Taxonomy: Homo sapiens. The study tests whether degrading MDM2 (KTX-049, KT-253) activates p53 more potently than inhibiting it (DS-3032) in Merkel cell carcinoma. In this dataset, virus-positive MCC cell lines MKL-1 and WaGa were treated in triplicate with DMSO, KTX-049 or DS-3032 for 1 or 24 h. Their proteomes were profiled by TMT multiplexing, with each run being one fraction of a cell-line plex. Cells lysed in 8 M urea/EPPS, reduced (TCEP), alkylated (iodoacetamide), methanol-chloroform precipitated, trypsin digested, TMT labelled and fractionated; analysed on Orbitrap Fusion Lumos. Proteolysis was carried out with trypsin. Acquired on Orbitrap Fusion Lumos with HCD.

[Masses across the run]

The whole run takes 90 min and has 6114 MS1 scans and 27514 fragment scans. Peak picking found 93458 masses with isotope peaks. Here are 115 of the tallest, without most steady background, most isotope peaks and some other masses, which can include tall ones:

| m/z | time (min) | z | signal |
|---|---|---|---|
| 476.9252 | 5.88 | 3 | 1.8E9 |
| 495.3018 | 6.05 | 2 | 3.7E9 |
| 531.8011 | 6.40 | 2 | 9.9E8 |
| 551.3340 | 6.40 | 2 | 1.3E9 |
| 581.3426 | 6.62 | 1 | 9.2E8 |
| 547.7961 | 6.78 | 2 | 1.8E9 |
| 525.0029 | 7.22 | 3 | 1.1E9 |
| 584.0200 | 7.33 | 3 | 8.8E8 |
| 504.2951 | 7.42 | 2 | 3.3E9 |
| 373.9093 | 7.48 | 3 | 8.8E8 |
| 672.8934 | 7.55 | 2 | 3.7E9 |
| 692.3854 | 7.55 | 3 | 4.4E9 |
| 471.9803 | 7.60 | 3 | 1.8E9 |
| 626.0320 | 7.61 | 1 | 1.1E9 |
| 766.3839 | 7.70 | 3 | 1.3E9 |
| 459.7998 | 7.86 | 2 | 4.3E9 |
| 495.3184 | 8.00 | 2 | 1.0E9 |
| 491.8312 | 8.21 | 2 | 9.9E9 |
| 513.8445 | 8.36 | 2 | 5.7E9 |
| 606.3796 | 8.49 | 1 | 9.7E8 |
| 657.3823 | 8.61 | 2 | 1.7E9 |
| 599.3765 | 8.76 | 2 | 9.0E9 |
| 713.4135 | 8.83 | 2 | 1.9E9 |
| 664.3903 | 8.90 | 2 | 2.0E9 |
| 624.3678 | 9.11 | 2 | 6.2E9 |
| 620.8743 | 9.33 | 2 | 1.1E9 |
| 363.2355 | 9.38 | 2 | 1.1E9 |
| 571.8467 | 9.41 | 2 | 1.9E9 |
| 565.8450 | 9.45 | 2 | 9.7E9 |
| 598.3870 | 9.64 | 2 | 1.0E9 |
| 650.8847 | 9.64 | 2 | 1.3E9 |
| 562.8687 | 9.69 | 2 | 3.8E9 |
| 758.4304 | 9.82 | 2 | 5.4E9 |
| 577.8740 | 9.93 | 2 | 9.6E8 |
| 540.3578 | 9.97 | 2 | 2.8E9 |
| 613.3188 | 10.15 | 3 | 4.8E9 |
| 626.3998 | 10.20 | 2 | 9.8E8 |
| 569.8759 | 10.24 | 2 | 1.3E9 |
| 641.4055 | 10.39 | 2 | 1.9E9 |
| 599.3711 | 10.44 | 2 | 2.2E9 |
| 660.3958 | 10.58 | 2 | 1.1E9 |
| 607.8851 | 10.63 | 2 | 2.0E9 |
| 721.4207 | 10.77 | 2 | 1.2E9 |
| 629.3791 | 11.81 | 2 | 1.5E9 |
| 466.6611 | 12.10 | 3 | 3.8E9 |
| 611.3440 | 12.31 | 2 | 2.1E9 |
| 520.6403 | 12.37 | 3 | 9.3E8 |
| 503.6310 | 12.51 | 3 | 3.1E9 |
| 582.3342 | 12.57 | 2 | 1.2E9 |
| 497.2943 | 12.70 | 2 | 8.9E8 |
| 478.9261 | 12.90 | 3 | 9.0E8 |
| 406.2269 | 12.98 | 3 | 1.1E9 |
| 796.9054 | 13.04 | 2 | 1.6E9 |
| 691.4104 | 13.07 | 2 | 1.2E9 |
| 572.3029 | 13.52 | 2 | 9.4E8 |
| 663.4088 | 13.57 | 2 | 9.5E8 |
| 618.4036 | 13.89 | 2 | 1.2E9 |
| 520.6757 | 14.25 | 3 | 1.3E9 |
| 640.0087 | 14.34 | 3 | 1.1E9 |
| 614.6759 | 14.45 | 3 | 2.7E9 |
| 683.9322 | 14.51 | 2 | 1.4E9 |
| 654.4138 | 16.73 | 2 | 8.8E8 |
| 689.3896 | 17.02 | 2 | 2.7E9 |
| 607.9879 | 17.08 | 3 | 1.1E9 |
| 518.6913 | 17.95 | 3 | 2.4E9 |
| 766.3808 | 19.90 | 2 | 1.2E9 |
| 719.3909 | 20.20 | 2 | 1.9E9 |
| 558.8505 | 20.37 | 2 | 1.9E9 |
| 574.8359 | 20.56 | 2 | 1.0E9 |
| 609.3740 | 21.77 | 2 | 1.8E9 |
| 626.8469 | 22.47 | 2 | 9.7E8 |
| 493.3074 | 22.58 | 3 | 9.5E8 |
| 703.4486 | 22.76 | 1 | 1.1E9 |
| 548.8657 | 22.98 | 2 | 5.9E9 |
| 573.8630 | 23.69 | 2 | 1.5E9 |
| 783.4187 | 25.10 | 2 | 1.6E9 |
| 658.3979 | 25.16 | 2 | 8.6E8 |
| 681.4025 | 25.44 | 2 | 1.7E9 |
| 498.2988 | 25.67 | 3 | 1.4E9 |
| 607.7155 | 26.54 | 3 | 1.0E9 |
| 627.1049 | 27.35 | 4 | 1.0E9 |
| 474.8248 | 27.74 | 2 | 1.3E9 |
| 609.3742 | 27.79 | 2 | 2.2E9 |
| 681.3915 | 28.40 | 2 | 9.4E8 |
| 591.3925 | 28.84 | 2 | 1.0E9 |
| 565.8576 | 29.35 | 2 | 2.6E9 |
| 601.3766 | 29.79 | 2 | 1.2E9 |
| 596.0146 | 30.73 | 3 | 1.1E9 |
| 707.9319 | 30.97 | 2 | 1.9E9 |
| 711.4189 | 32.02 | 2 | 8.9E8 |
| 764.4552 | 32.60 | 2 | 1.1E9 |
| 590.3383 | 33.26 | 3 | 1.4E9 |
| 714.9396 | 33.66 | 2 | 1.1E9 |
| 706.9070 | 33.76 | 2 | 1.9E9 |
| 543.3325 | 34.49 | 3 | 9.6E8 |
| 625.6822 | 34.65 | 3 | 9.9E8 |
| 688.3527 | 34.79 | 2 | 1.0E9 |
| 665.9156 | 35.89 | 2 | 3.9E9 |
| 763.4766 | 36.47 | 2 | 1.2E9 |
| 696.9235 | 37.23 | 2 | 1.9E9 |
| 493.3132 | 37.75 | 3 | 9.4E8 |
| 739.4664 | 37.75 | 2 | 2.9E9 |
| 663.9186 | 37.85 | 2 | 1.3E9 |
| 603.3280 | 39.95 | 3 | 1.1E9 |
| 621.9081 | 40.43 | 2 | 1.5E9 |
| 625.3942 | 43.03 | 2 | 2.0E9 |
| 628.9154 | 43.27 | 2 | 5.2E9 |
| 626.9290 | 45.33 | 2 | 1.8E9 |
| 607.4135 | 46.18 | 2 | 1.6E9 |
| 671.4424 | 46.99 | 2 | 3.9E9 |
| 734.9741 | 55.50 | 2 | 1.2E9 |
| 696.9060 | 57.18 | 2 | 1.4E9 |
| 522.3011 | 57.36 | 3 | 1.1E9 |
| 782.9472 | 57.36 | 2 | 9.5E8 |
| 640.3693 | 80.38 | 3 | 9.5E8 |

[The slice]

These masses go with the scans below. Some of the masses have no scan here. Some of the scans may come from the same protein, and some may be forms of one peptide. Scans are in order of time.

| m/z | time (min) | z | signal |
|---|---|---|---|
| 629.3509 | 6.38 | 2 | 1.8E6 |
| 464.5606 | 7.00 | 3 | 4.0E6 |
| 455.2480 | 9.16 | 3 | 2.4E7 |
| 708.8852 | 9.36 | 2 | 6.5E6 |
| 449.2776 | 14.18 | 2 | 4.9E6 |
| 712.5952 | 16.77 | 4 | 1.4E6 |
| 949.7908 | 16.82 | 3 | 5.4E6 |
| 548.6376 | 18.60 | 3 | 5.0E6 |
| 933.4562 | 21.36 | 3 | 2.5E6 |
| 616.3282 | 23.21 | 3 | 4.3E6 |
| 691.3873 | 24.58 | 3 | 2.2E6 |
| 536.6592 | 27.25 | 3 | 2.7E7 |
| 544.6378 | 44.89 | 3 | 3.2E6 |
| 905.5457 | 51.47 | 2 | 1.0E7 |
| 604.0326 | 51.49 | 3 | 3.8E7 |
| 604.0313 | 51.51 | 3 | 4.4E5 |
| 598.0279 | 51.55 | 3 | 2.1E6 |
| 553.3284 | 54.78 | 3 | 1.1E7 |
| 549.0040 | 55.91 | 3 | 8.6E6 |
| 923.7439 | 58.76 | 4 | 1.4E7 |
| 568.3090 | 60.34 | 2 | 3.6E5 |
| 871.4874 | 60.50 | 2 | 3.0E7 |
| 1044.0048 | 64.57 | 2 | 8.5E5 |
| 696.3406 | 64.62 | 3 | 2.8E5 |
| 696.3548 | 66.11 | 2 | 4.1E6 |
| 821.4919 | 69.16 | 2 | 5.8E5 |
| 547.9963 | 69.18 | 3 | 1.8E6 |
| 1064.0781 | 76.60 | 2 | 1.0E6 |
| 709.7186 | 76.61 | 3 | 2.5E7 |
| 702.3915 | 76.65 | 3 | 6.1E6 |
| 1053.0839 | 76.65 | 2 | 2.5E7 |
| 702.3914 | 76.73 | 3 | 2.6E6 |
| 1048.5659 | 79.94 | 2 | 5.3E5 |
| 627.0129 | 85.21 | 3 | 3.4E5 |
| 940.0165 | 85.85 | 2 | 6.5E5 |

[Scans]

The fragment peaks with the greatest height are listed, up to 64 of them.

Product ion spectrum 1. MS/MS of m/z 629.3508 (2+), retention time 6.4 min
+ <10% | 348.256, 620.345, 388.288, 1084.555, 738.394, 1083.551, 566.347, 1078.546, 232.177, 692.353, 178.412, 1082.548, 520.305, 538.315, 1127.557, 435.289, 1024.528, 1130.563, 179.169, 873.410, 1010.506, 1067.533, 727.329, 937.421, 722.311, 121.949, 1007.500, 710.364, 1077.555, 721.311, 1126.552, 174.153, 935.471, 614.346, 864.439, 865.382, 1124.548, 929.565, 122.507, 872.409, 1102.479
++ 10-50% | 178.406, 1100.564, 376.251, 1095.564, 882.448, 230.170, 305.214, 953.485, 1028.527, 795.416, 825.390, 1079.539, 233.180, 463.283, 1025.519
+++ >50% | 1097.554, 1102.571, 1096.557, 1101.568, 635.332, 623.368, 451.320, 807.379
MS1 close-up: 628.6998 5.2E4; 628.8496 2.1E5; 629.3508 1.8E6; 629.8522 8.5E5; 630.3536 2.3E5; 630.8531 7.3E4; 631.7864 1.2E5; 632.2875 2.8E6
Likeliest peptide: (+304.21)-ASGDGDK(+304.21)
Estimated confidence: high, 99%
From: Aspartate aminotransferase, mitochondrial (GOT2, P00505)
Fragment ions: 451.320 [y1], 566.347 [y2], 623.368 [y3], 738.394 [y4], 795.416 [y5], 882.448 [y6], 376.251 [b1], 463.283 [b2], 520.305 [b3], 635.332 [b4], 692.353 [b5], 807.379 [b6], 864.439 [y6-H2O], 348.256 [a1], 435.289 [a2], 620.345 [parent-H2O²⁺], 305.214 [tag ion]

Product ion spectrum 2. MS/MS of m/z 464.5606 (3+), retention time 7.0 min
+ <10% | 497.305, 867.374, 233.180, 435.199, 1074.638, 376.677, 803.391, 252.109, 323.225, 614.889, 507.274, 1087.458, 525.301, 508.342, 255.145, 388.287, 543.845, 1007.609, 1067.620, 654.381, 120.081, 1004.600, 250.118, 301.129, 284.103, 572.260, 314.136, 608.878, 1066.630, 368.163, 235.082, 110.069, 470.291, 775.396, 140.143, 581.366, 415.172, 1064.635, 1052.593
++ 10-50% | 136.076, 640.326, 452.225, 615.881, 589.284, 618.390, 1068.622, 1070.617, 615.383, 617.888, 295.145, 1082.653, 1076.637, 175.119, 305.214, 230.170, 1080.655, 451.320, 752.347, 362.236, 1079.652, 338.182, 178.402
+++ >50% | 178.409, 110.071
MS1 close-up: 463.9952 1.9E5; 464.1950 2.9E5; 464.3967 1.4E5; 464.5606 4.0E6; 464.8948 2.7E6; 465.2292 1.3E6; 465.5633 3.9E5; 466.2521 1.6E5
Likeliest peptide: (+304.21)-GYDYHNYR
Estimated confidence: high, 99%
From: Heterogeneous nuclear ribonucleoprotein Q (SYNCRIP, O60506)
Fragment ions: 175.119 [y1], 338.182 [y2], 452.225 [y3], 589.284 [y4], 295.145 [y4²⁺], 752.347 [y5], 376.677 [y5²⁺], 867.374 [y6], 362.236 [b1], 525.301 [b2], 640.326 [b3], 803.391 [b4], 435.199 [y3-NH3], 572.260 [y4-NH3], 368.163 [y5-NH3²⁺], 497.305 [a2], 775.396 [a4], 415.172 [YHN internal], 110.071 [H immonium], 136.076 [Y immonium], 305.214 [tag ion]

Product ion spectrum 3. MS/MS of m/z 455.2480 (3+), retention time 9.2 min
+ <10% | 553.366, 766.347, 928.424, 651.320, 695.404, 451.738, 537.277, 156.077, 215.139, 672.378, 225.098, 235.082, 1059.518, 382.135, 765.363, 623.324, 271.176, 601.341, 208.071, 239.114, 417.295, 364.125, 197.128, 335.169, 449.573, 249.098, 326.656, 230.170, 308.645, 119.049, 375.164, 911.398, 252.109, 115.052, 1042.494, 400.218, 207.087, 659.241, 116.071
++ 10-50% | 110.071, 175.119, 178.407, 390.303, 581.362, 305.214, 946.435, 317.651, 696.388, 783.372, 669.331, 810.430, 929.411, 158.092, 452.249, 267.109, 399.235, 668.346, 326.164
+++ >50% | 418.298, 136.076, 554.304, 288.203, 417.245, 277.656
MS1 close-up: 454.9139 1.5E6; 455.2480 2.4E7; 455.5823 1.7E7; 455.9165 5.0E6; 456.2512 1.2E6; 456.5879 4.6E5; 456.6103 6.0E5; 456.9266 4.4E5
Likeliest peptide: (+304.21)-LYNN(+0.98)HEIR
Estimated confidence: fairly high, 90%
Runners-up: (+304.21)-LYN(+0.98)NHEIR - very low, 10%
From: Heterogeneous nuclear ribonucleoprotein Q (SYNCRIP, O60506)
Fragment ions for the leading candidate: 175.119 [y1], 288.203 [y2], 417.245 [y3], 554.304 [y4], 277.656 [y4²⁺], 669.331 [y5], 335.169 [y5²⁺], 783.372 [y6], 946.435 [y7], 418.298 [b1], 581.362 [b2], 695.404 [b3], 810.430 [b4], 158.092 [y1-NH3], 271.176 [y2-NH3], 399.235 [y3-H2O], 400.218 [y3-NH3], 537.277 [y4-NH3], 651.320 [y5-H2O], 326.164 [y5-H2O²⁺], 326.656 [y5-NH3²⁺], 765.363 [y6-H2O], 766.347 [y6-NH3], 928.424 [y7-H2O], 929.411 [y7-NH3], 390.303 [a1], 553.366 [a2], 449.573 [parent-NH3³⁺], 239.114 [HE-CO internal], 249.098 [HE-H2O internal], 267.109 [HE internal], 364.125 [N(+0.98)HE-H2O internal], 382.135 [N(+0.98)HE internal], 110.071 [H immonium], 136.076 [Y immonium], 305.214 [tag ion]

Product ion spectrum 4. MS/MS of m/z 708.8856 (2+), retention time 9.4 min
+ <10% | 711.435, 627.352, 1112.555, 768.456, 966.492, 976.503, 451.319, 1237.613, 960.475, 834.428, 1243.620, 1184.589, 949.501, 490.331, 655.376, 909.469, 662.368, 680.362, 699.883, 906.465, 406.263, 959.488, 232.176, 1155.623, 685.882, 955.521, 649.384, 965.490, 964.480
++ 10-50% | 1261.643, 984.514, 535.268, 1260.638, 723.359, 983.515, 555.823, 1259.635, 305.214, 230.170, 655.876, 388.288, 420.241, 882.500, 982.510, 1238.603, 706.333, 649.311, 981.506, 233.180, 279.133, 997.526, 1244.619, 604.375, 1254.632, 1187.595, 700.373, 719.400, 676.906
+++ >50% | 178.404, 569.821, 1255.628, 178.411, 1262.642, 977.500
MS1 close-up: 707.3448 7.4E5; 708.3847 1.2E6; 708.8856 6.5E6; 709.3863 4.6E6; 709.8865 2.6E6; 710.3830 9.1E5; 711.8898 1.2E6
Likeliest peptide: (+304.21)-DDNGK(+304.21)PY
Estimated confidence: fairly high, 95%
From: Aspartate aminotransferase, mitochondrial (GOT2, P00505)
Fragment ions: 279.133 [y2], 711.435 [y3], 768.456 [y4], 882.500 [y5], 997.526 [y6], 420.241 [b1], 535.268 [b2], 649.311 [b3], 706.333 [b4], 569.821 [b5²⁺], 699.883 [parent-H2O²⁺], 700.373 [parent-NH3²⁺], 604.375 [NGK(+304.21) internal], 719.400 [DNGK(+304.21) internal], 305.214 [tag ion]

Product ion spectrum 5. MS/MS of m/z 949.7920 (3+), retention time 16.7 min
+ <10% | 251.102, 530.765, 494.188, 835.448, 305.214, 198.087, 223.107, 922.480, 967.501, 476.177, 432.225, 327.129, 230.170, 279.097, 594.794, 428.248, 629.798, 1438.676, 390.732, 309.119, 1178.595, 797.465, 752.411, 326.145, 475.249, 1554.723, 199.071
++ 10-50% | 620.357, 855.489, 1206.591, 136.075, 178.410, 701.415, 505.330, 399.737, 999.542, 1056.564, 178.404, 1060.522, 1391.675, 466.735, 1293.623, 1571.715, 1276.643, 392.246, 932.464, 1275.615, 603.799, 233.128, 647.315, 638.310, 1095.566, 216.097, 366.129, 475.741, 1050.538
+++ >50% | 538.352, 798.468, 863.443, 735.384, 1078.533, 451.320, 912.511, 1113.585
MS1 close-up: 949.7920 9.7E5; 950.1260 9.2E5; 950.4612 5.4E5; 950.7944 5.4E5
Likeliest peptide: (+304.21)-SIDDQSQQSYDYGGSGGPYSK(+304.21)
Estimated confidence: high, 99%
From: Protein YIPF5 (YIPF5, Q969M3)
Fragment ions: 451.320 [y1], 538.352 [y2], 701.415 [y3], 798.468 [y4], 399.737 [y4²⁺], 855.489 [y5], 428.248 [y5²⁺], 912.511 [y6], 999.542 [y7], 1056.564 [y8], 1113.585 [y9], 1276.643 [y10], 1391.675 [y11], 392.246 [b1], 505.330 [b2], 620.357 [b3], 735.384 [b4], 863.443 [b5], 1078.533 [b7], 1206.591 [b8], 1293.623 [b9], 1571.715 [b11], 390.732 [y4-H2O²⁺], 1095.566 [y9-H2O], 932.464 [b6-H2O], 1060.522 [b7-H2O], 1275.615 [b9-H2O], 1438.676 [b10-H2O], 835.448 [a5], 1050.538 [a7], 1178.595 [a8], 198.087 [QS-H2O internal], 216.097 [QS internal], 223.107 [SY-CO internal], 251.102 [SY internal], 279.097 [YD internal], 366.129 [SYD internal], 494.188 [QSYD internal], 136.075 [Y immonium], 305.214 [tag ion]

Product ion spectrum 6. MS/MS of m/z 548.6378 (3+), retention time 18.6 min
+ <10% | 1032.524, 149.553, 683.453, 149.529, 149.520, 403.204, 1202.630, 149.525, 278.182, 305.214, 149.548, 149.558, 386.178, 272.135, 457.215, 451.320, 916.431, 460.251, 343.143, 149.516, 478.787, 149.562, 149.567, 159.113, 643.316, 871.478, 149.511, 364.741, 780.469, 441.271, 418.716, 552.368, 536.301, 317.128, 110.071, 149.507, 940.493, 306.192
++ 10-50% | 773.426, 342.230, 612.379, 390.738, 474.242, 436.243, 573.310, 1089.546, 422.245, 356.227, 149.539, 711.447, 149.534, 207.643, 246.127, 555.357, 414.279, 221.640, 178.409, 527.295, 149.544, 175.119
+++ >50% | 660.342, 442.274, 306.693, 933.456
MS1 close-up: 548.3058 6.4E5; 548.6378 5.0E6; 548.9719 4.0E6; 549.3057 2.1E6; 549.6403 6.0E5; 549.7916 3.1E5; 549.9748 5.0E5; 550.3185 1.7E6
Likeliest peptide: (+304.21)-HIGVC(+57.02)ISVANNR
Estimated confidence: low, 60%
Runners-up: (+304.21)-HLGVC(+57.02)ISVANNR - low, 40%
From: Heterogeneous nuclear ribonucleoprotein Q (SYNCRIP, O60506) (or a close relative)
Fragment ions for the leading candidate: 175.119 [y1], 403.204 [y3], 474.242 [y4], 573.310 [y5], 660.342 [y6], 773.426 [y7], 933.456 [y8], 1032.524 [y9], 1089.546 [y10], 1202.630 [y11], 442.274 [b1], 221.640 [b1²⁺], 555.357 [b2], 278.182 [b2²⁺], 612.379 [b3], 306.693 [b3²⁺], 711.447 [b4], 356.227 [b4²⁺], 871.478 [b5], 436.243 [b5²⁺], 536.301 [b7²⁺], 272.135 [y2-NH3], 386.178 [y3-NH3], 457.215 [y4-NH3], 643.316 [y6-NH3], 916.431 [y8-NH3], 527.295 [b7-H2O²⁺], 414.279 [a1], 683.453 [a4], 317.128 [GVC(+57.02) internal], 110.071 [H immonium], 305.214 [tag ion]

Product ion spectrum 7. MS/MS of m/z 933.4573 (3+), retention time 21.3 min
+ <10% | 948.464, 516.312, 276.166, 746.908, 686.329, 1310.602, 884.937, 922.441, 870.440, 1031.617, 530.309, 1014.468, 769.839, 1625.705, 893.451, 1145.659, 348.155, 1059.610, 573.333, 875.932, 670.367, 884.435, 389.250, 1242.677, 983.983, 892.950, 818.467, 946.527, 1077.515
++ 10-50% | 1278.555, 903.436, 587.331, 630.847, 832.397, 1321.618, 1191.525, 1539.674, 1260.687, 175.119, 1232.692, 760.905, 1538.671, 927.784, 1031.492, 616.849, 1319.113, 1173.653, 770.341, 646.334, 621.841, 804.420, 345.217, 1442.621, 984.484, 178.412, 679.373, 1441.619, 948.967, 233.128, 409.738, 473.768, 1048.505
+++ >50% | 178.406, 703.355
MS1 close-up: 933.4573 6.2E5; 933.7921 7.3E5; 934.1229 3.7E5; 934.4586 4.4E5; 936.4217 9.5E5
Likeliest peptide: unknown

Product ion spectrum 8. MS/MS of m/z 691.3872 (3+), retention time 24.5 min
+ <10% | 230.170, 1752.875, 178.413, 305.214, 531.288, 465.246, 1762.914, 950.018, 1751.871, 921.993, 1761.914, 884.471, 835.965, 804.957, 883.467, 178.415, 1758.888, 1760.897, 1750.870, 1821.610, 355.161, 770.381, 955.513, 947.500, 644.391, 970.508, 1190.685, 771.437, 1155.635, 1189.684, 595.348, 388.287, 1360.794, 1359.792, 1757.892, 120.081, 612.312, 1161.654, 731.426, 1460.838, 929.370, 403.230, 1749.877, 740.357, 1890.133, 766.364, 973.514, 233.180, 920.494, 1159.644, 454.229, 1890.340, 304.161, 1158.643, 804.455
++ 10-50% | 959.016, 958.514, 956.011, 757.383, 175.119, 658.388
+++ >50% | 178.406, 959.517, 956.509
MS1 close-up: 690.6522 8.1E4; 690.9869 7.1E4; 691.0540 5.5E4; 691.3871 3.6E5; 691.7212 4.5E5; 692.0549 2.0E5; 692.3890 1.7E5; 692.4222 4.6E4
Likeliest peptide: (+304.21)-C(+57.02)FTGLK(+304.21)PEQVER
Estimated confidence: high, 99%
From: Aspartate aminotransferase, mitochondrial (GOT2, P00505)
Fragment ions: 175.119 [y1], 304.161 [y2], 403.230 [y3], 531.288 [y4], 757.383 [y6], 1189.684 [y7], 595.348 [y7²⁺], 1359.792 [y9], 1460.838 [y10], 804.455 [y11²⁺], 465.246 [b1], 612.312 [b2], 770.381 [b4], 883.467 [b5], 658.388 [b6²⁺], 771.437 [b8²⁺], 740.357 [y6-NH3], 120.081 [F immonium], 305.214 [tag ion], 884.471 [b5 isotope], 1190.685 [y7 isotope], 1360.794 [y9 isotope]

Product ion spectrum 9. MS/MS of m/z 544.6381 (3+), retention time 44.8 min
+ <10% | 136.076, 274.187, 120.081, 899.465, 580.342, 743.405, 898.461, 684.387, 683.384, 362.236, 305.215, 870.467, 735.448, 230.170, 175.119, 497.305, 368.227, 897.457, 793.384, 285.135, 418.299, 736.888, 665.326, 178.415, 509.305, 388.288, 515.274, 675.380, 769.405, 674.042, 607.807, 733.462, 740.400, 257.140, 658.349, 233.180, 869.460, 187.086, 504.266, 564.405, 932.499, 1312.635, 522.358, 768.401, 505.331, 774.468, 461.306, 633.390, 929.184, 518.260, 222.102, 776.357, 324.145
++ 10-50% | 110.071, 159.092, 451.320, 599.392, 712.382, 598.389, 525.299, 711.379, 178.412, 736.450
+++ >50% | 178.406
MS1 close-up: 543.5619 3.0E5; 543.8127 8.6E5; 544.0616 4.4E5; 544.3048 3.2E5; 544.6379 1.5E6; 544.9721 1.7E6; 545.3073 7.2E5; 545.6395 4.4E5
Likeliest peptide: (+304.21)-GYWWHFK(+304.21)
Estimated confidence: fairly high, 95%
From: Mediator of RNA polymerase II transcription subunit 6 (MED6, O75586)
Fragment ions: 451.320 [y1], 598.389 [y2], 735.448 [y3], 368.227 [y3²⁺], 362.236 [b1], 525.299 [b2], 711.379 [b3], 897.457 [b4], 497.305 [a2], 683.384 [a3], 869.460 [a4], 110.071 [H immonium], 120.081 [F immonium], 136.076 [Y immonium], 159.092 [W immonium], 305.215 [tag ion]

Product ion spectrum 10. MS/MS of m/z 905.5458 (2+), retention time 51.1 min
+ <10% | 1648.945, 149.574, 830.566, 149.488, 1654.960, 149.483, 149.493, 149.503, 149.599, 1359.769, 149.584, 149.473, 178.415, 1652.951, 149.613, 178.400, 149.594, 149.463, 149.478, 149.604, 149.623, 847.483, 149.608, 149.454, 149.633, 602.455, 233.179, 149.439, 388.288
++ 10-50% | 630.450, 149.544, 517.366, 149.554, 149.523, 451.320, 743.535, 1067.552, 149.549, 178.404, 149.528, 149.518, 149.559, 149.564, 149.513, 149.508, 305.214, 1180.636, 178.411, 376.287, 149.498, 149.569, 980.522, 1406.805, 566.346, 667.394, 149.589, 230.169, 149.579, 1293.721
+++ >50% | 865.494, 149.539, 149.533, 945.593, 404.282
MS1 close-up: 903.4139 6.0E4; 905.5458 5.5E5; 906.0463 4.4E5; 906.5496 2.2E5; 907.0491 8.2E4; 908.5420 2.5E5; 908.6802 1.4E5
Likeliest peptide: (+304.21)-VLLISDPTTDK(+304.21)
Estimated confidence: high, 99%
From: Insulin-degrading enzyme (IDE, P14735)
Fragment ions: 451.320 [y1], 566.346 [y2], 667.394 [y3], 865.494 [y5], 980.522 [y6], 1067.552 [y7], 1180.636 [y8], 1293.721 [y9], 1406.805 [y10], 404.282 [b1], 517.366 [b2], 630.450 [b3], 743.535 [b4], 830.566 [b5], 945.593 [b6], 1359.769 [b10], 847.483 [y5-H2O], 376.287 [a1], 602.455 [a3], 305.214 [tag ion]

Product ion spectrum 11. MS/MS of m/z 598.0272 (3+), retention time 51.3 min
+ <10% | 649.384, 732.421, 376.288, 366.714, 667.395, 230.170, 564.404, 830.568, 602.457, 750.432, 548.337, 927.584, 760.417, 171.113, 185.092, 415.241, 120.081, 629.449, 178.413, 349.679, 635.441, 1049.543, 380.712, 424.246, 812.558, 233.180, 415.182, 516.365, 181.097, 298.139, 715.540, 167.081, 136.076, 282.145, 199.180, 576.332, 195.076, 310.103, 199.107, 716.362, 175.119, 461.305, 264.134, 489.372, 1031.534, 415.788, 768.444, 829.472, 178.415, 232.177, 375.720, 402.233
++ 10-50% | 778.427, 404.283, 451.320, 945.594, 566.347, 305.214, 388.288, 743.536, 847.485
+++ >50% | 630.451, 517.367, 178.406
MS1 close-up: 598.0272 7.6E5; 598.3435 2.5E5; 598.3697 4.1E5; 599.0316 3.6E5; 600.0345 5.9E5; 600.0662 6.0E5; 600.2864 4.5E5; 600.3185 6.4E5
Likeliest peptide: no peptide assigned

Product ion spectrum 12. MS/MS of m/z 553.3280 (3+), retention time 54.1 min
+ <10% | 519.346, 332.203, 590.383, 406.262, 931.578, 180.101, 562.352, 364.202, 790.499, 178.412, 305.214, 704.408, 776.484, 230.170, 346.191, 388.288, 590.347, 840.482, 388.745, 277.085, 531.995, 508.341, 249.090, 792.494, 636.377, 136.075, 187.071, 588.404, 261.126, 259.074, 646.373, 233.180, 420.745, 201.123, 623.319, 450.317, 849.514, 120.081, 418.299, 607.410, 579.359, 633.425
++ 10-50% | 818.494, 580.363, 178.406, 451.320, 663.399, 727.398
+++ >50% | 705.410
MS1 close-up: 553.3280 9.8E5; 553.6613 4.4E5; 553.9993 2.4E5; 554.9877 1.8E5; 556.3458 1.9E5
Likeliest peptide: (+304.21)-TLADIIM(+15.99)EK(+304.21)
Estimated confidence: high, 99%
From: Bystin (BYSL, Q13895)
Fragment ions: 451.320 [y1], 580.363 [y2], 727.398 [y3], 364.202 [y3²⁺], 840.482 [y4], 420.745 [y4²⁺], 406.262 [b1], 519.346 [b2], 590.383 [b3], 705.410 [b4], 818.494 [b5], 931.578 [b6], 562.352 [y2-H2O], 663.399 [y3-CH4SO], 332.203 [y3-CH4SO²⁺], 776.484 [y4-CH4SO], 388.745 [y4-CH4SO²⁺], 790.499 [a5], 531.995 [parent-CH4SO³⁺], 187.071 [AD internal], 249.090 [M(+15.99)E-CO internal], 259.074 [M(+15.99)E-H2O internal], 261.126 [IM(+15.99) internal], 277.085 [M(+15.99)E internal], 305.214 [tag ion]

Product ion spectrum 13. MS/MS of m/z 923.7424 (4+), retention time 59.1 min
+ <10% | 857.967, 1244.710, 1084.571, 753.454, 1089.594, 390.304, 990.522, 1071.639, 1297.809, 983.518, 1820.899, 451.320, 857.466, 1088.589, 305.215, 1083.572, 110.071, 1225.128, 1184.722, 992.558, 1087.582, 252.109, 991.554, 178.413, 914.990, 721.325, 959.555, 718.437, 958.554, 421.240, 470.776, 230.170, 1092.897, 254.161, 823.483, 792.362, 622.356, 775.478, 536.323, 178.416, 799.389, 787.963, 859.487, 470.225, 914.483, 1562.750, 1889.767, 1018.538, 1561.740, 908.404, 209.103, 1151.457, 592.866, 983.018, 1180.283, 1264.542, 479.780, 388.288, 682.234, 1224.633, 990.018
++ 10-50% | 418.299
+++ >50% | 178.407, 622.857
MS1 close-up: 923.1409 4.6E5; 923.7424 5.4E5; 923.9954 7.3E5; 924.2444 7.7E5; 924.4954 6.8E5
Likeliest peptide: (+304.21)-IPEQSVLLLHAC(+47.98)AHNPTGVDPRPEQWK(+304.21)
Estimated confidence: fairly high, 90%
From: Aspartate aminotransferase, mitochondrial (GOT2, P00505)
Fragment ions: 451.320 [y1], 991.554 [y5], 1244.710 [y7], 622.857 [y7²⁺], 857.466 [y12²⁺], 914.483 [y13²⁺], 983.018 [y14²⁺], 1018.538 [y15²⁺], 418.299 [b1], 859.487 [b5], 958.554 [b6], 1071.639 [b7], 1184.722 [b8], 1297.809 [b9], 753.454 [b11²⁺], 990.018 [b15²⁺], 1224.633 [b20²⁺], 390.304 [a1], 470.225 [PTGVD internal], 110.071 [H immonium], 305.215 [tag ion], 914.990 [y13²⁺ isotope], 959.555 [b6 isotope], 992.558 [y5 isotope], 1225.128 [b20²⁺ isotope]

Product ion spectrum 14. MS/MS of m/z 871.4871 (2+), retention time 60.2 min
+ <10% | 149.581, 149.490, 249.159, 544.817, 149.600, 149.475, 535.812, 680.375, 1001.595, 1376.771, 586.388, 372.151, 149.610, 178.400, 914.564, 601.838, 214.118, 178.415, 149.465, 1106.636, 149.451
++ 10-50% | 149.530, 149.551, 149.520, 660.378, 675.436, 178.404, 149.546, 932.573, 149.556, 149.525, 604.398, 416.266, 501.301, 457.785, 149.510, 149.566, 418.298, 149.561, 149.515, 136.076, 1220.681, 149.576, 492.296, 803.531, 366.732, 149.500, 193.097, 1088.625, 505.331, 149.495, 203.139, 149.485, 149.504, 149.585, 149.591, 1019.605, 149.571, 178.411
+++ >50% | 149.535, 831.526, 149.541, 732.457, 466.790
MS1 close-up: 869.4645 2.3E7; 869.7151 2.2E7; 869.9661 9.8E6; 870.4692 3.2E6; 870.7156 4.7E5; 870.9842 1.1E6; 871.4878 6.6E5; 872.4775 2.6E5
Likeliest peptide: (+304.21)-ISVAGVTSSNVGYLA
Estimated confidence: high, 99%
From: Aspartate aminotransferase, mitochondrial (GOT2, P00505)
Fragment ions: 203.139 [y2], 418.298 [b1], 505.331 [b2], 604.398 [b3], 675.436 [b4], 732.457 [b5], 831.526 [b6], 932.573 [b7], 1019.605 [b8], 1106.636 [b9], 1220.681 [b10], 1376.771 [b12], 586.388 [b3-H2O], 914.564 [b7-H2O], 1001.595 [b8-H2O], 1088.625 [b9-H2O], 803.531 [a6], 136.076 [Y immonium]

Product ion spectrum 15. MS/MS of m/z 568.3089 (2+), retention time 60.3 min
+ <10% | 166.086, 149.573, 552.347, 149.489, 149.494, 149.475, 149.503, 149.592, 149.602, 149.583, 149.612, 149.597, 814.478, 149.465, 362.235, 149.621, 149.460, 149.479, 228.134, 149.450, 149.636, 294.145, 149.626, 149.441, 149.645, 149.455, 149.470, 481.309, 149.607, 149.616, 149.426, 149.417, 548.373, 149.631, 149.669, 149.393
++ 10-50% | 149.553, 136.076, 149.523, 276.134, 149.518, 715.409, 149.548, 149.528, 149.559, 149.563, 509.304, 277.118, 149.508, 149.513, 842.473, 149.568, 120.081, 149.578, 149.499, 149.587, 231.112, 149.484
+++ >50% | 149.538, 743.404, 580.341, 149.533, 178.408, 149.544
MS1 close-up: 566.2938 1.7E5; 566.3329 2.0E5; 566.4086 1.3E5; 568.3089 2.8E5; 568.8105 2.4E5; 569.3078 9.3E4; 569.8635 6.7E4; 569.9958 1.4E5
Likeliest peptide: (+304.21)-GFAYVQF
Estimated confidence: high, 98%
From: Serine/arginine-rich splicing factor 10 (SRSF10, O75494) (or a close relative)
Fragment ions: 166.086 [y1], 294.145 [y2], 362.235 [b1], 509.304 [b2], 580.341 [b3], 743.404 [b4], 842.473 [b5], 276.134 [y2-H2O], 277.118 [y2-NH3], 481.309 [a2], 552.347 [a3], 715.409 [a4], 814.478 [a5], 120.081 [F immonium], 136.076 [Y immonium]

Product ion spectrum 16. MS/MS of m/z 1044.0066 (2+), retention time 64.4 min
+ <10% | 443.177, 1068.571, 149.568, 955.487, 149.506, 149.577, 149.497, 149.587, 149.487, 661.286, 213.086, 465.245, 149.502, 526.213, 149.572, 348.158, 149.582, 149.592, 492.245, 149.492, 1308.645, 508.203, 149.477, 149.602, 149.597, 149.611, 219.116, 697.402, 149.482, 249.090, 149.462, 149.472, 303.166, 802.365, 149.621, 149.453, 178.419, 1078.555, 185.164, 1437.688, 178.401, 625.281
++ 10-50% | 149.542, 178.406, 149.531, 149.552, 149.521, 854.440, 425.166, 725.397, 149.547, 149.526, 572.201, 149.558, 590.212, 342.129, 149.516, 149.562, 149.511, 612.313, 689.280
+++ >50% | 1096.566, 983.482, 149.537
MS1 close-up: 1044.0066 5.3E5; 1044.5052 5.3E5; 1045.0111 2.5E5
Likeliest peptide: (+304.21)-C(+57.02)FIEEIPDETM(+15.99)VIGN
Estimated confidence: high, 99%
From: Transmembrane emp24 domain-containing protein 9 (TMED9, Q9BVK6) (or a close relative)
Fragment ions: 303.166 [y3], 465.245 [b1], 612.313 [b2], 725.397 [b3], 854.440 [b4], 983.482 [b5], 1096.566 [b6], 1308.645 [b8], 1437.688 [b9], 1078.555 [b6-H2O], 697.402 [a3], 955.487 [a5], 1068.571 [a6], 342.129 [PDE internal], 348.158 [TM(+15.99)V internal], 443.177 [PDET internal], 590.212 [PDETM(+15.99) internal], 689.280 [PDETM(+15.99)V internal]

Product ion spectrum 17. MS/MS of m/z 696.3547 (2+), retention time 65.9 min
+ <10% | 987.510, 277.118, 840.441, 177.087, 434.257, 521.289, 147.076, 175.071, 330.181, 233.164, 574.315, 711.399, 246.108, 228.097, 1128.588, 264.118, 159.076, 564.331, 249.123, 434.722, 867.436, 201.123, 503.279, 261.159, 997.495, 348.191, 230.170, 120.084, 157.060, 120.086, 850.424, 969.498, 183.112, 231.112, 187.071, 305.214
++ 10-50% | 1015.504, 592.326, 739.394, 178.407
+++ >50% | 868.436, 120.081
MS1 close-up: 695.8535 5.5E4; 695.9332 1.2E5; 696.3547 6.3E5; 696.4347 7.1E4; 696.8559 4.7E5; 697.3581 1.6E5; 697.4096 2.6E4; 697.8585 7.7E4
Likeliest peptide: (+304.21)-ESAFEFLSSA
Estimated confidence: high, 99%
From: Malate dehydrogenase, cytoplasmic (MDH1, P40925)
Fragment ions: 177.087 [y2], 264.118 [y3], 434.257 [b1], 521.289 [b2], 592.326 [b3], 739.394 [b4], 868.436 [b5], 1015.504 [b6], 1128.588 [b7], 159.076 [y2-H2O], 246.108 [y3-H2O], 503.279 [b2-H2O], 574.315 [b3-H2O], 850.424 [b5-H2O], 997.495 [b6-H2O], 564.331 [a3], 711.399 [a4], 840.441 [a5], 987.510 [a6], 147.076 [SS-CO internal], 157.060 [SS-H2O internal], 175.071 [SS internal], 183.112 [LS-H2O internal], 201.123 [LS internal], 233.164 [FL-CO internal], 249.123 [FE-CO internal], 261.159 [FL internal], 277.118 [FE internal], 330.181 [FLS-H2O internal], 348.191 [FLS internal], 120.081 [F immonium], 305.214 [tag ion]

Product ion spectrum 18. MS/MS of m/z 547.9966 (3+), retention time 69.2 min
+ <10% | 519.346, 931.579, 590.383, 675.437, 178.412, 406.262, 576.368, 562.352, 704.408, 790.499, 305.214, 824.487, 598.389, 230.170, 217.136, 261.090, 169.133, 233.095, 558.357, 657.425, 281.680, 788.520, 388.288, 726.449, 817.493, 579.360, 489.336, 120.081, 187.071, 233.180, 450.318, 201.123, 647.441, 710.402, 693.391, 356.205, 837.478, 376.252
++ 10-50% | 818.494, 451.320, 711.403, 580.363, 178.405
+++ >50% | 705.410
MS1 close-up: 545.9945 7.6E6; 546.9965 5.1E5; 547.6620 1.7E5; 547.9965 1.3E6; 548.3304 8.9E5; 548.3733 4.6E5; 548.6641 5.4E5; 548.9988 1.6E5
Relative to scan 12, this peptide measures about 15.99 Da lighter. Shared peaks include that scan's b1, b2, b3, b4, b5, b6, y1 and y2. Shifted by that mass, divided by the ion's charge: that scan's y3 to 711.403, y3²⁺ to 356.205, y4 to 824.487.
Likeliest peptide: (+304.21)-TLADIIMEK(+304.21)
Estimated confidence: high, 99%
From: Bystin (BYSL, Q13895)
Fragment ions: 451.320 [y1], 580.363 [y2], 711.403 [y3], 356.205 [y3²⁺], 824.487 [y4], 406.262 [b1], 519.346 [b2], 590.383 [b3], 705.410 [b4], 818.494 [b5], 931.579 [b6], 562.352 [y2-H2O], 281.680 [y2-H2O²⁺], 693.391 [y3-H2O], 790.499 [a5], 187.071 [AD internal], 233.095 [ME-CO internal], 261.090 [ME internal], 305.214 [tag ion]

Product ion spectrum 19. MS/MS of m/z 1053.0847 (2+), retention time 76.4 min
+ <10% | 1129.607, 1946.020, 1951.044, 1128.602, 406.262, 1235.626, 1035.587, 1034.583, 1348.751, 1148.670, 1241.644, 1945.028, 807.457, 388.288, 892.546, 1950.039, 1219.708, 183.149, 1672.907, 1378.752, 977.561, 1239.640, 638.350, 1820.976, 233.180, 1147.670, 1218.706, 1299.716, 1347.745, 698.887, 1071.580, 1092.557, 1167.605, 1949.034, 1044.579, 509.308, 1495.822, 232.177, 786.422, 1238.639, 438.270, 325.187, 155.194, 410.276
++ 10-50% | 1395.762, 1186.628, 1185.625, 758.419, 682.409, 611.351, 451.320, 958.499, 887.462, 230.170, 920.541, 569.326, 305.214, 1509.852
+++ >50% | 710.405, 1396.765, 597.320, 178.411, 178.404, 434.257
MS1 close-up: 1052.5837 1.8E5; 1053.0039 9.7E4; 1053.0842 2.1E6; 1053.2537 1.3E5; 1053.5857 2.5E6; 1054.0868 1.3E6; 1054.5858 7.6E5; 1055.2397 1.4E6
Likeliest peptide: (+304.21)-EYLPIGGLAEFC(+57.02)K(+304.21)
Estimated confidence: high, 99%
From: Aspartate aminotransferase, mitochondrial (GOT2, P00505)
Fragment ions: 451.320 [y1], 611.351 [y2], 758.419 [y3], 887.462 [y4], 958.499 [y5], 1071.580 [y6], 1128.602 [y7], 1185.625 [y8], 1395.762 [y10], 434.257 [b1], 597.320 [b2], 710.405 [b3], 807.457 [b4], 920.541 [b5], 977.561 [b6], 1034.583 [b7], 1147.670 [b8], 1218.706 [b9], 1347.745 [b10], 1167.605 [y8-H2O], 406.262 [a1], 569.326 [a2], 682.409 [a3], 892.546 [a5], 1044.579 [parent-NH3²⁺], 325.187 [PIGG internal], 438.270 [PIGGL internal], 509.308 [PIGGLA internal], 305.214 [tag ion], 1035.587 [b7 isotope], 1129.607 [y7 isotope], 1148.670 [b8 isotope], 1186.628 [y8 isotope], 1219.708 [b9 isotope], 1348.751 [b10 isotope]

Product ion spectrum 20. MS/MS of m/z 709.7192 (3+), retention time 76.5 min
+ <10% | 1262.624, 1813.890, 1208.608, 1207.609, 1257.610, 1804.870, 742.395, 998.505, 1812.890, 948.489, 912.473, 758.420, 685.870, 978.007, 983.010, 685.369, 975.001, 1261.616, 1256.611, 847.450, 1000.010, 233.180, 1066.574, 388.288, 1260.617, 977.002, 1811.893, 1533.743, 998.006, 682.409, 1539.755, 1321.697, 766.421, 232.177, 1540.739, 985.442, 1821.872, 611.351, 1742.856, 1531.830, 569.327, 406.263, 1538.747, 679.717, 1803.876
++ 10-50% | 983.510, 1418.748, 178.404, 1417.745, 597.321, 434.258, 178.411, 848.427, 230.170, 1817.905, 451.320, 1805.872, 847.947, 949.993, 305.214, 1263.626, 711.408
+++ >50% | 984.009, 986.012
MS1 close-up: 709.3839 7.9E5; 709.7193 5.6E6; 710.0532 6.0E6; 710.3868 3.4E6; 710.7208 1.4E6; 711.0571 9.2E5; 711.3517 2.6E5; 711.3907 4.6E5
Compared with scan 19, this peptide measures about 21.98 Da heavier. Shared peaks include scan 19's b1, b2, y1, y2 and y3. Shifted by that mass: that scan's y8 to 1207.609, y10 to 1417.745.
Likeliest peptide: (+304.21)-EYLPIGGLAEFC(+57.02)K(+304.21) and a sodium ion in place of a proton (+21.982 Da), position not fixed by the fragments
Estimated confidence: fairly high, 90%
From: Aspartate aminotransferase, mitochondrial (GOT2, P00505)
Fragment ions: 451.320 [y1], 611.351 [y2], 758.420 [y3], 1207.609 [y8], 1417.745 [y10], 847.450 [y12²⁺], 434.258 [b1], 597.321 [b2], 406.263 [a1], 569.327 [a2], 682.409 [a3], 305.214 [tag ion], 847.947 [y12²⁺ isotope], 1208.608 [y8 isotope], 1418.748 [y10 isotope]

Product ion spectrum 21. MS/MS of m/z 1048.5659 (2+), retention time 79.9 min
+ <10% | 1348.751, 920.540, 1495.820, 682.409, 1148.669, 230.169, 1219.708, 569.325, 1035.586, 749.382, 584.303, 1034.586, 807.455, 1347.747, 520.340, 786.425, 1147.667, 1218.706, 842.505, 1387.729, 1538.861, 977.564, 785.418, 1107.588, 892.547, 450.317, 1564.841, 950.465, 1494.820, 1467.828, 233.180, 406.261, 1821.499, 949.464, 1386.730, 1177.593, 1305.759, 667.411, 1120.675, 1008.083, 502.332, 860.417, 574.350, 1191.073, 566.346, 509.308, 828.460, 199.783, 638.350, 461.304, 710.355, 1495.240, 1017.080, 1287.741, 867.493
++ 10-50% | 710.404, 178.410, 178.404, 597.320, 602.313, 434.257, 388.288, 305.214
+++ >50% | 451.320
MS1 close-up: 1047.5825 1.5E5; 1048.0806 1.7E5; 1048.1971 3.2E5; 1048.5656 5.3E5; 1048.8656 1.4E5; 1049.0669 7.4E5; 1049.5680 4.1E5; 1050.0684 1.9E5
Relative to scan 19, this peptide measures about 9.04 Da lighter. Shared peaks include scan 19's b4, b5, b6, b7, b8, b9, b10 and y1. Shifted by that mass: that scan's y2 to 602.313, y3 to 749.382, y5 to 949.464, y10 to 1386.730.
Likeliest peptide: (+304.21)-EYLPIGGLAEFC(+47.98)K(+304.21)
Estimated confidence: fairly high, 90%
From: Aspartate aminotransferase, mitochondrial (GOT2, P00505)
Fragment ions: 451.320 [y1], 602.313 [y2], 749.382 [y3], 949.464 [y5], 1386.730 [y10], 434.257 [b1], 597.320 [b2], 710.404 [b3], 807.455 [b4], 920.540 [b5], 977.564 [b6], 1034.586 [b7], 1147.667 [b8], 1218.706 [b9], 1347.747 [b10], 1494.820 [b11], 584.303 [y2-H2O], 860.417 [y4-H2O], 406.261 [a1], 569.325 [a2], 682.409 [a3], 892.547 [a5], 509.308 [PIGGLA internal], 305.214 [tag ion], 950.465 [y5 isotope], 1035.586 [b7 isotope], 1387.729 [y10 isotope]

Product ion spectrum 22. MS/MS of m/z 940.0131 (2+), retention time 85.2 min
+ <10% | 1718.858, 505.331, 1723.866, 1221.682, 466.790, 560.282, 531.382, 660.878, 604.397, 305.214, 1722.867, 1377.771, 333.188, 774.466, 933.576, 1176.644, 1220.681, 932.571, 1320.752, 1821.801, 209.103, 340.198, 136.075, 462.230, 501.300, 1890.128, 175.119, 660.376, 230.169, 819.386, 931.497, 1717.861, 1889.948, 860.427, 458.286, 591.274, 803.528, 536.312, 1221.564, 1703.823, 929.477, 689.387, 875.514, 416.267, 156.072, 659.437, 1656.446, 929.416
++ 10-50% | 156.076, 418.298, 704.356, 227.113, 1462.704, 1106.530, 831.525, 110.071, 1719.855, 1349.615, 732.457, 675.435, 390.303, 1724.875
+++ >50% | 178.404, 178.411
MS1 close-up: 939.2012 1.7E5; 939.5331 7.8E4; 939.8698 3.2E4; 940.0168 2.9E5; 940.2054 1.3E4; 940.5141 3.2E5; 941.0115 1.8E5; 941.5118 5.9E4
Relative to scan 14, the neutral mass is about 137.05 Da heavier. Recurring here: that scan's b1, b2, b3, b4, b5, b6, b7 and b10. Moved by the same mass: that scan's y2 to 340.198 (y3 here).
Likeliest peptide: (+304.21)-ISVAGVTSSNVGYLAH
Estimated confidence: high, 99%
From: Aspartate aminotransferase, mitochondrial (GOT2, P00505)
Fragment ions: 156.076 [y1], 227.113 [y2], 340.198 [y3], 560.282 [y5], 860.427 [y8], 418.298 [b1], 505.331 [b2], 604.397 [b3], 675.435 [b4], 732.457 [b5], 831.525 [b6], 932.571 [b7], 1220.681 [b10], 209.103 [y2-H2O], 390.303 [a1], 803.528 [a6], 931.497 [parent-NH3²⁺], 110.071 [H immonium], 136.075 [Y immonium], 305.214 [tag ion], 933.576 [b7 isotope], 1221.682 [b10 isotope]

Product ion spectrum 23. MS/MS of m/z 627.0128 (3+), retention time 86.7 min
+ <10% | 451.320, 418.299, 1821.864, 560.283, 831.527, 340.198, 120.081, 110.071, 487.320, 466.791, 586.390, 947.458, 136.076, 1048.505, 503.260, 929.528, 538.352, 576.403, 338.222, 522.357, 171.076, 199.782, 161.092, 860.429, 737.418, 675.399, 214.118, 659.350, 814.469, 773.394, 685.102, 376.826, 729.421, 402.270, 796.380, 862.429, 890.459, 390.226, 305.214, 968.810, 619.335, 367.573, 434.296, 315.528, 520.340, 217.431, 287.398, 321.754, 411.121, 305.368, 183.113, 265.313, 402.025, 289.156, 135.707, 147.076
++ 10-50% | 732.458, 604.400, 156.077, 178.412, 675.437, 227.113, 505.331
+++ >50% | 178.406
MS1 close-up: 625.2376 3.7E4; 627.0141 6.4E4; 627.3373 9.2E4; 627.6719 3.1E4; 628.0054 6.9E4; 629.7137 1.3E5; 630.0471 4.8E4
The same neutral mass as scan 22, at another charge, but 2 min later. Shared peaks include scan 22's b4, b5, b6, y1, y2, y3, y5 and y8.
Likeliest peptide: (+304.21)-ISVAGVTSSNVGYLAH
Estimated confidence: high, 99%
From: Aspartate aminotransferase, mitochondrial (GOT2, P00505)
Fragment ions: 156.077 [y1], 227.113 [y2], 340.198 [y3], 503.260 [y4], 560.283 [y5], 659.350 [y6], 773.394 [y7], 860.429 [y8], 947.458 [y9], 1048.505 [y10], 418.299 [b1], 505.331 [b2], 604.400 [b3], 675.437 [b4], 732.458 [b5], 831.527 [b6], 487.320 [b2-H2O], 586.390 [b3-H2O], 576.403 [a3], 214.118 [NV internal], 110.071 [H immonium], 136.076 [Y immonium], 305.214 [tag ion]

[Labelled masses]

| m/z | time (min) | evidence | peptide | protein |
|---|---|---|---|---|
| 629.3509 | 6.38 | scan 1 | (+304.21)-ASGDGDK(+304.21) | GOT2 |
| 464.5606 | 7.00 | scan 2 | (+304.21)-GYDYHNYR | SYNCRIP |
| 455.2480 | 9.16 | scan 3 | (+304.21)-LYNN(+0.98)HEIR (site uncertain) | SYNCRIP |
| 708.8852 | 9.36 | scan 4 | (+304.21)-DDNGK(+304.21)PY | GOT2 |
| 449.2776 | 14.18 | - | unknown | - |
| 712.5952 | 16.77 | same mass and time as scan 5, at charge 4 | (+304.21)-SIDDQSQQSYDYGGSGGPYSK(+304.21) | YIPF5 |
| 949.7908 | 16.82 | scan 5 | (+304.21)-SIDDQSQQSYDYGGSGGPYSK(+304.21) | YIPF5 |
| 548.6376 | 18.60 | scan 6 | (+304.21)-HIGVC(+57.02)ISVANNR (I or L uncertain) | SYNCRIP (or a close relative) |
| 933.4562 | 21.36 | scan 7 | unknown | - |
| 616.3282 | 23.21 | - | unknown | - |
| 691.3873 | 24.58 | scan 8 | (+304.21)-C(+57.02)FTGLK(+304.21)PEQVER | GOT2 |
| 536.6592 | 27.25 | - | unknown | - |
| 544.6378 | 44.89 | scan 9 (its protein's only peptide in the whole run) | (+304.21)-GYWWHFK(+304.21) | MED6 (rests on one peptide) |
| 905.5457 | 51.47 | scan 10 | (+304.21)-VLLISDPTTDK(+304.21) | IDE |
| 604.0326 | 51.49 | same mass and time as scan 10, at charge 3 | (+304.21)-VLLISDPTTDK(+304.21) | IDE |
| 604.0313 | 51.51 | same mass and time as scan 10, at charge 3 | (+304.21)-VLLISDPTTDK(+304.21) | IDE |
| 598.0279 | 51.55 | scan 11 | unknown | - |
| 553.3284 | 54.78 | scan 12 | (+304.21)-TLADIIM(+15.99)EK(+304.21) | BYSL |
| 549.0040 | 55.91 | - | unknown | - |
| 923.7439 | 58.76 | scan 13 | (+304.21)-IPEQSVLLLHAC(+47.98)AHNPTGVDPRPEQWK(+304.21) | GOT2 |
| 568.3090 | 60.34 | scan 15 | (+304.21)-GFAYVQF | SRSF10 (or a close relative) |
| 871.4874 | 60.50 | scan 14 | (+304.21)-ISVAGVTSSNVGYLA | GOT2 |
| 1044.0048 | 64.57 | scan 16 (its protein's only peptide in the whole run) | (+304.21)-C(+57.02)FIEEIPDETM(+15.99)VIGN | TMED9 (or a close relative) (rests on one peptide) |
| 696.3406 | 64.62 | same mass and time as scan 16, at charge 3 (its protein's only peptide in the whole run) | (+304.21)-C(+57.02)FIEEIPDETM(+15.99)VIGN | TMED9 (or a close relative) (rests on one peptide) |
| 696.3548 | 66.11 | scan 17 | (+304.21)-ESAFEFLSSA | MDH1 |
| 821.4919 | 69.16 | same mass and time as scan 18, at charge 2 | (+304.21)-TLADIIMEK(+304.21) | BYSL |
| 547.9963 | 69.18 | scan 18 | (+304.21)-TLADIIMEK(+304.21) | BYSL |
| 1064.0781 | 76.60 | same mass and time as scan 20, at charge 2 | (+304.21)-EYLPIGGLAEFC(+57.02)K(+304.21) plus a sodium ion in place of a proton (+21.982 Da), site not determined | GOT2 |
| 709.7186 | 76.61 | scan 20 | (+304.21)-EYLPIGGLAEFC(+57.02)K(+304.21), carrying a sodium ion in place of a proton (+21.982 Da) at an undetermined site | GOT2 |
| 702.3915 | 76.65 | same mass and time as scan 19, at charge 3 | (+304.21)-EYLPIGGLAEFC(+57.02)K(+304.21) | GOT2 |
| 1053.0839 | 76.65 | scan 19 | (+304.21)-EYLPIGGLAEFC(+57.02)K(+304.21) | GOT2 |
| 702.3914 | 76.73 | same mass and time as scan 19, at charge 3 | (+304.21)-EYLPIGGLAEFC(+57.02)K(+304.21) | GOT2 |
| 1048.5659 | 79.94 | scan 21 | (+304.21)-EYLPIGGLAEFC(+47.98)K(+304.21) | GOT2 |
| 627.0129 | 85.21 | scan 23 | (+304.21)-ISVAGVTSSNVGYLAH | GOT2 |
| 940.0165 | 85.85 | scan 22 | (+304.21)-ISVAGVTSSNVGYLAH | GOT2 |

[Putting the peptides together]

- Scans 1, 4, 8, 13, 14, 19, 20, 21, 22 and 23: 7 peptides of Aspartate aminotransferase, mitochondrial (GOT2, P00505). These scans cover residues 69-75, 95-107, 201-227, 250-256, 382-393 and 408-423 of its 430 residues.
- Scans 2, 3 and 6: 3 peptides of Heterogeneous nuclear ribonucleoprotein Q (SYNCRIP, O60506). These scans cover residues 222-229, 233-244 and 471-478 of its 623 residues. 1 of the peptides could also come from a close relative.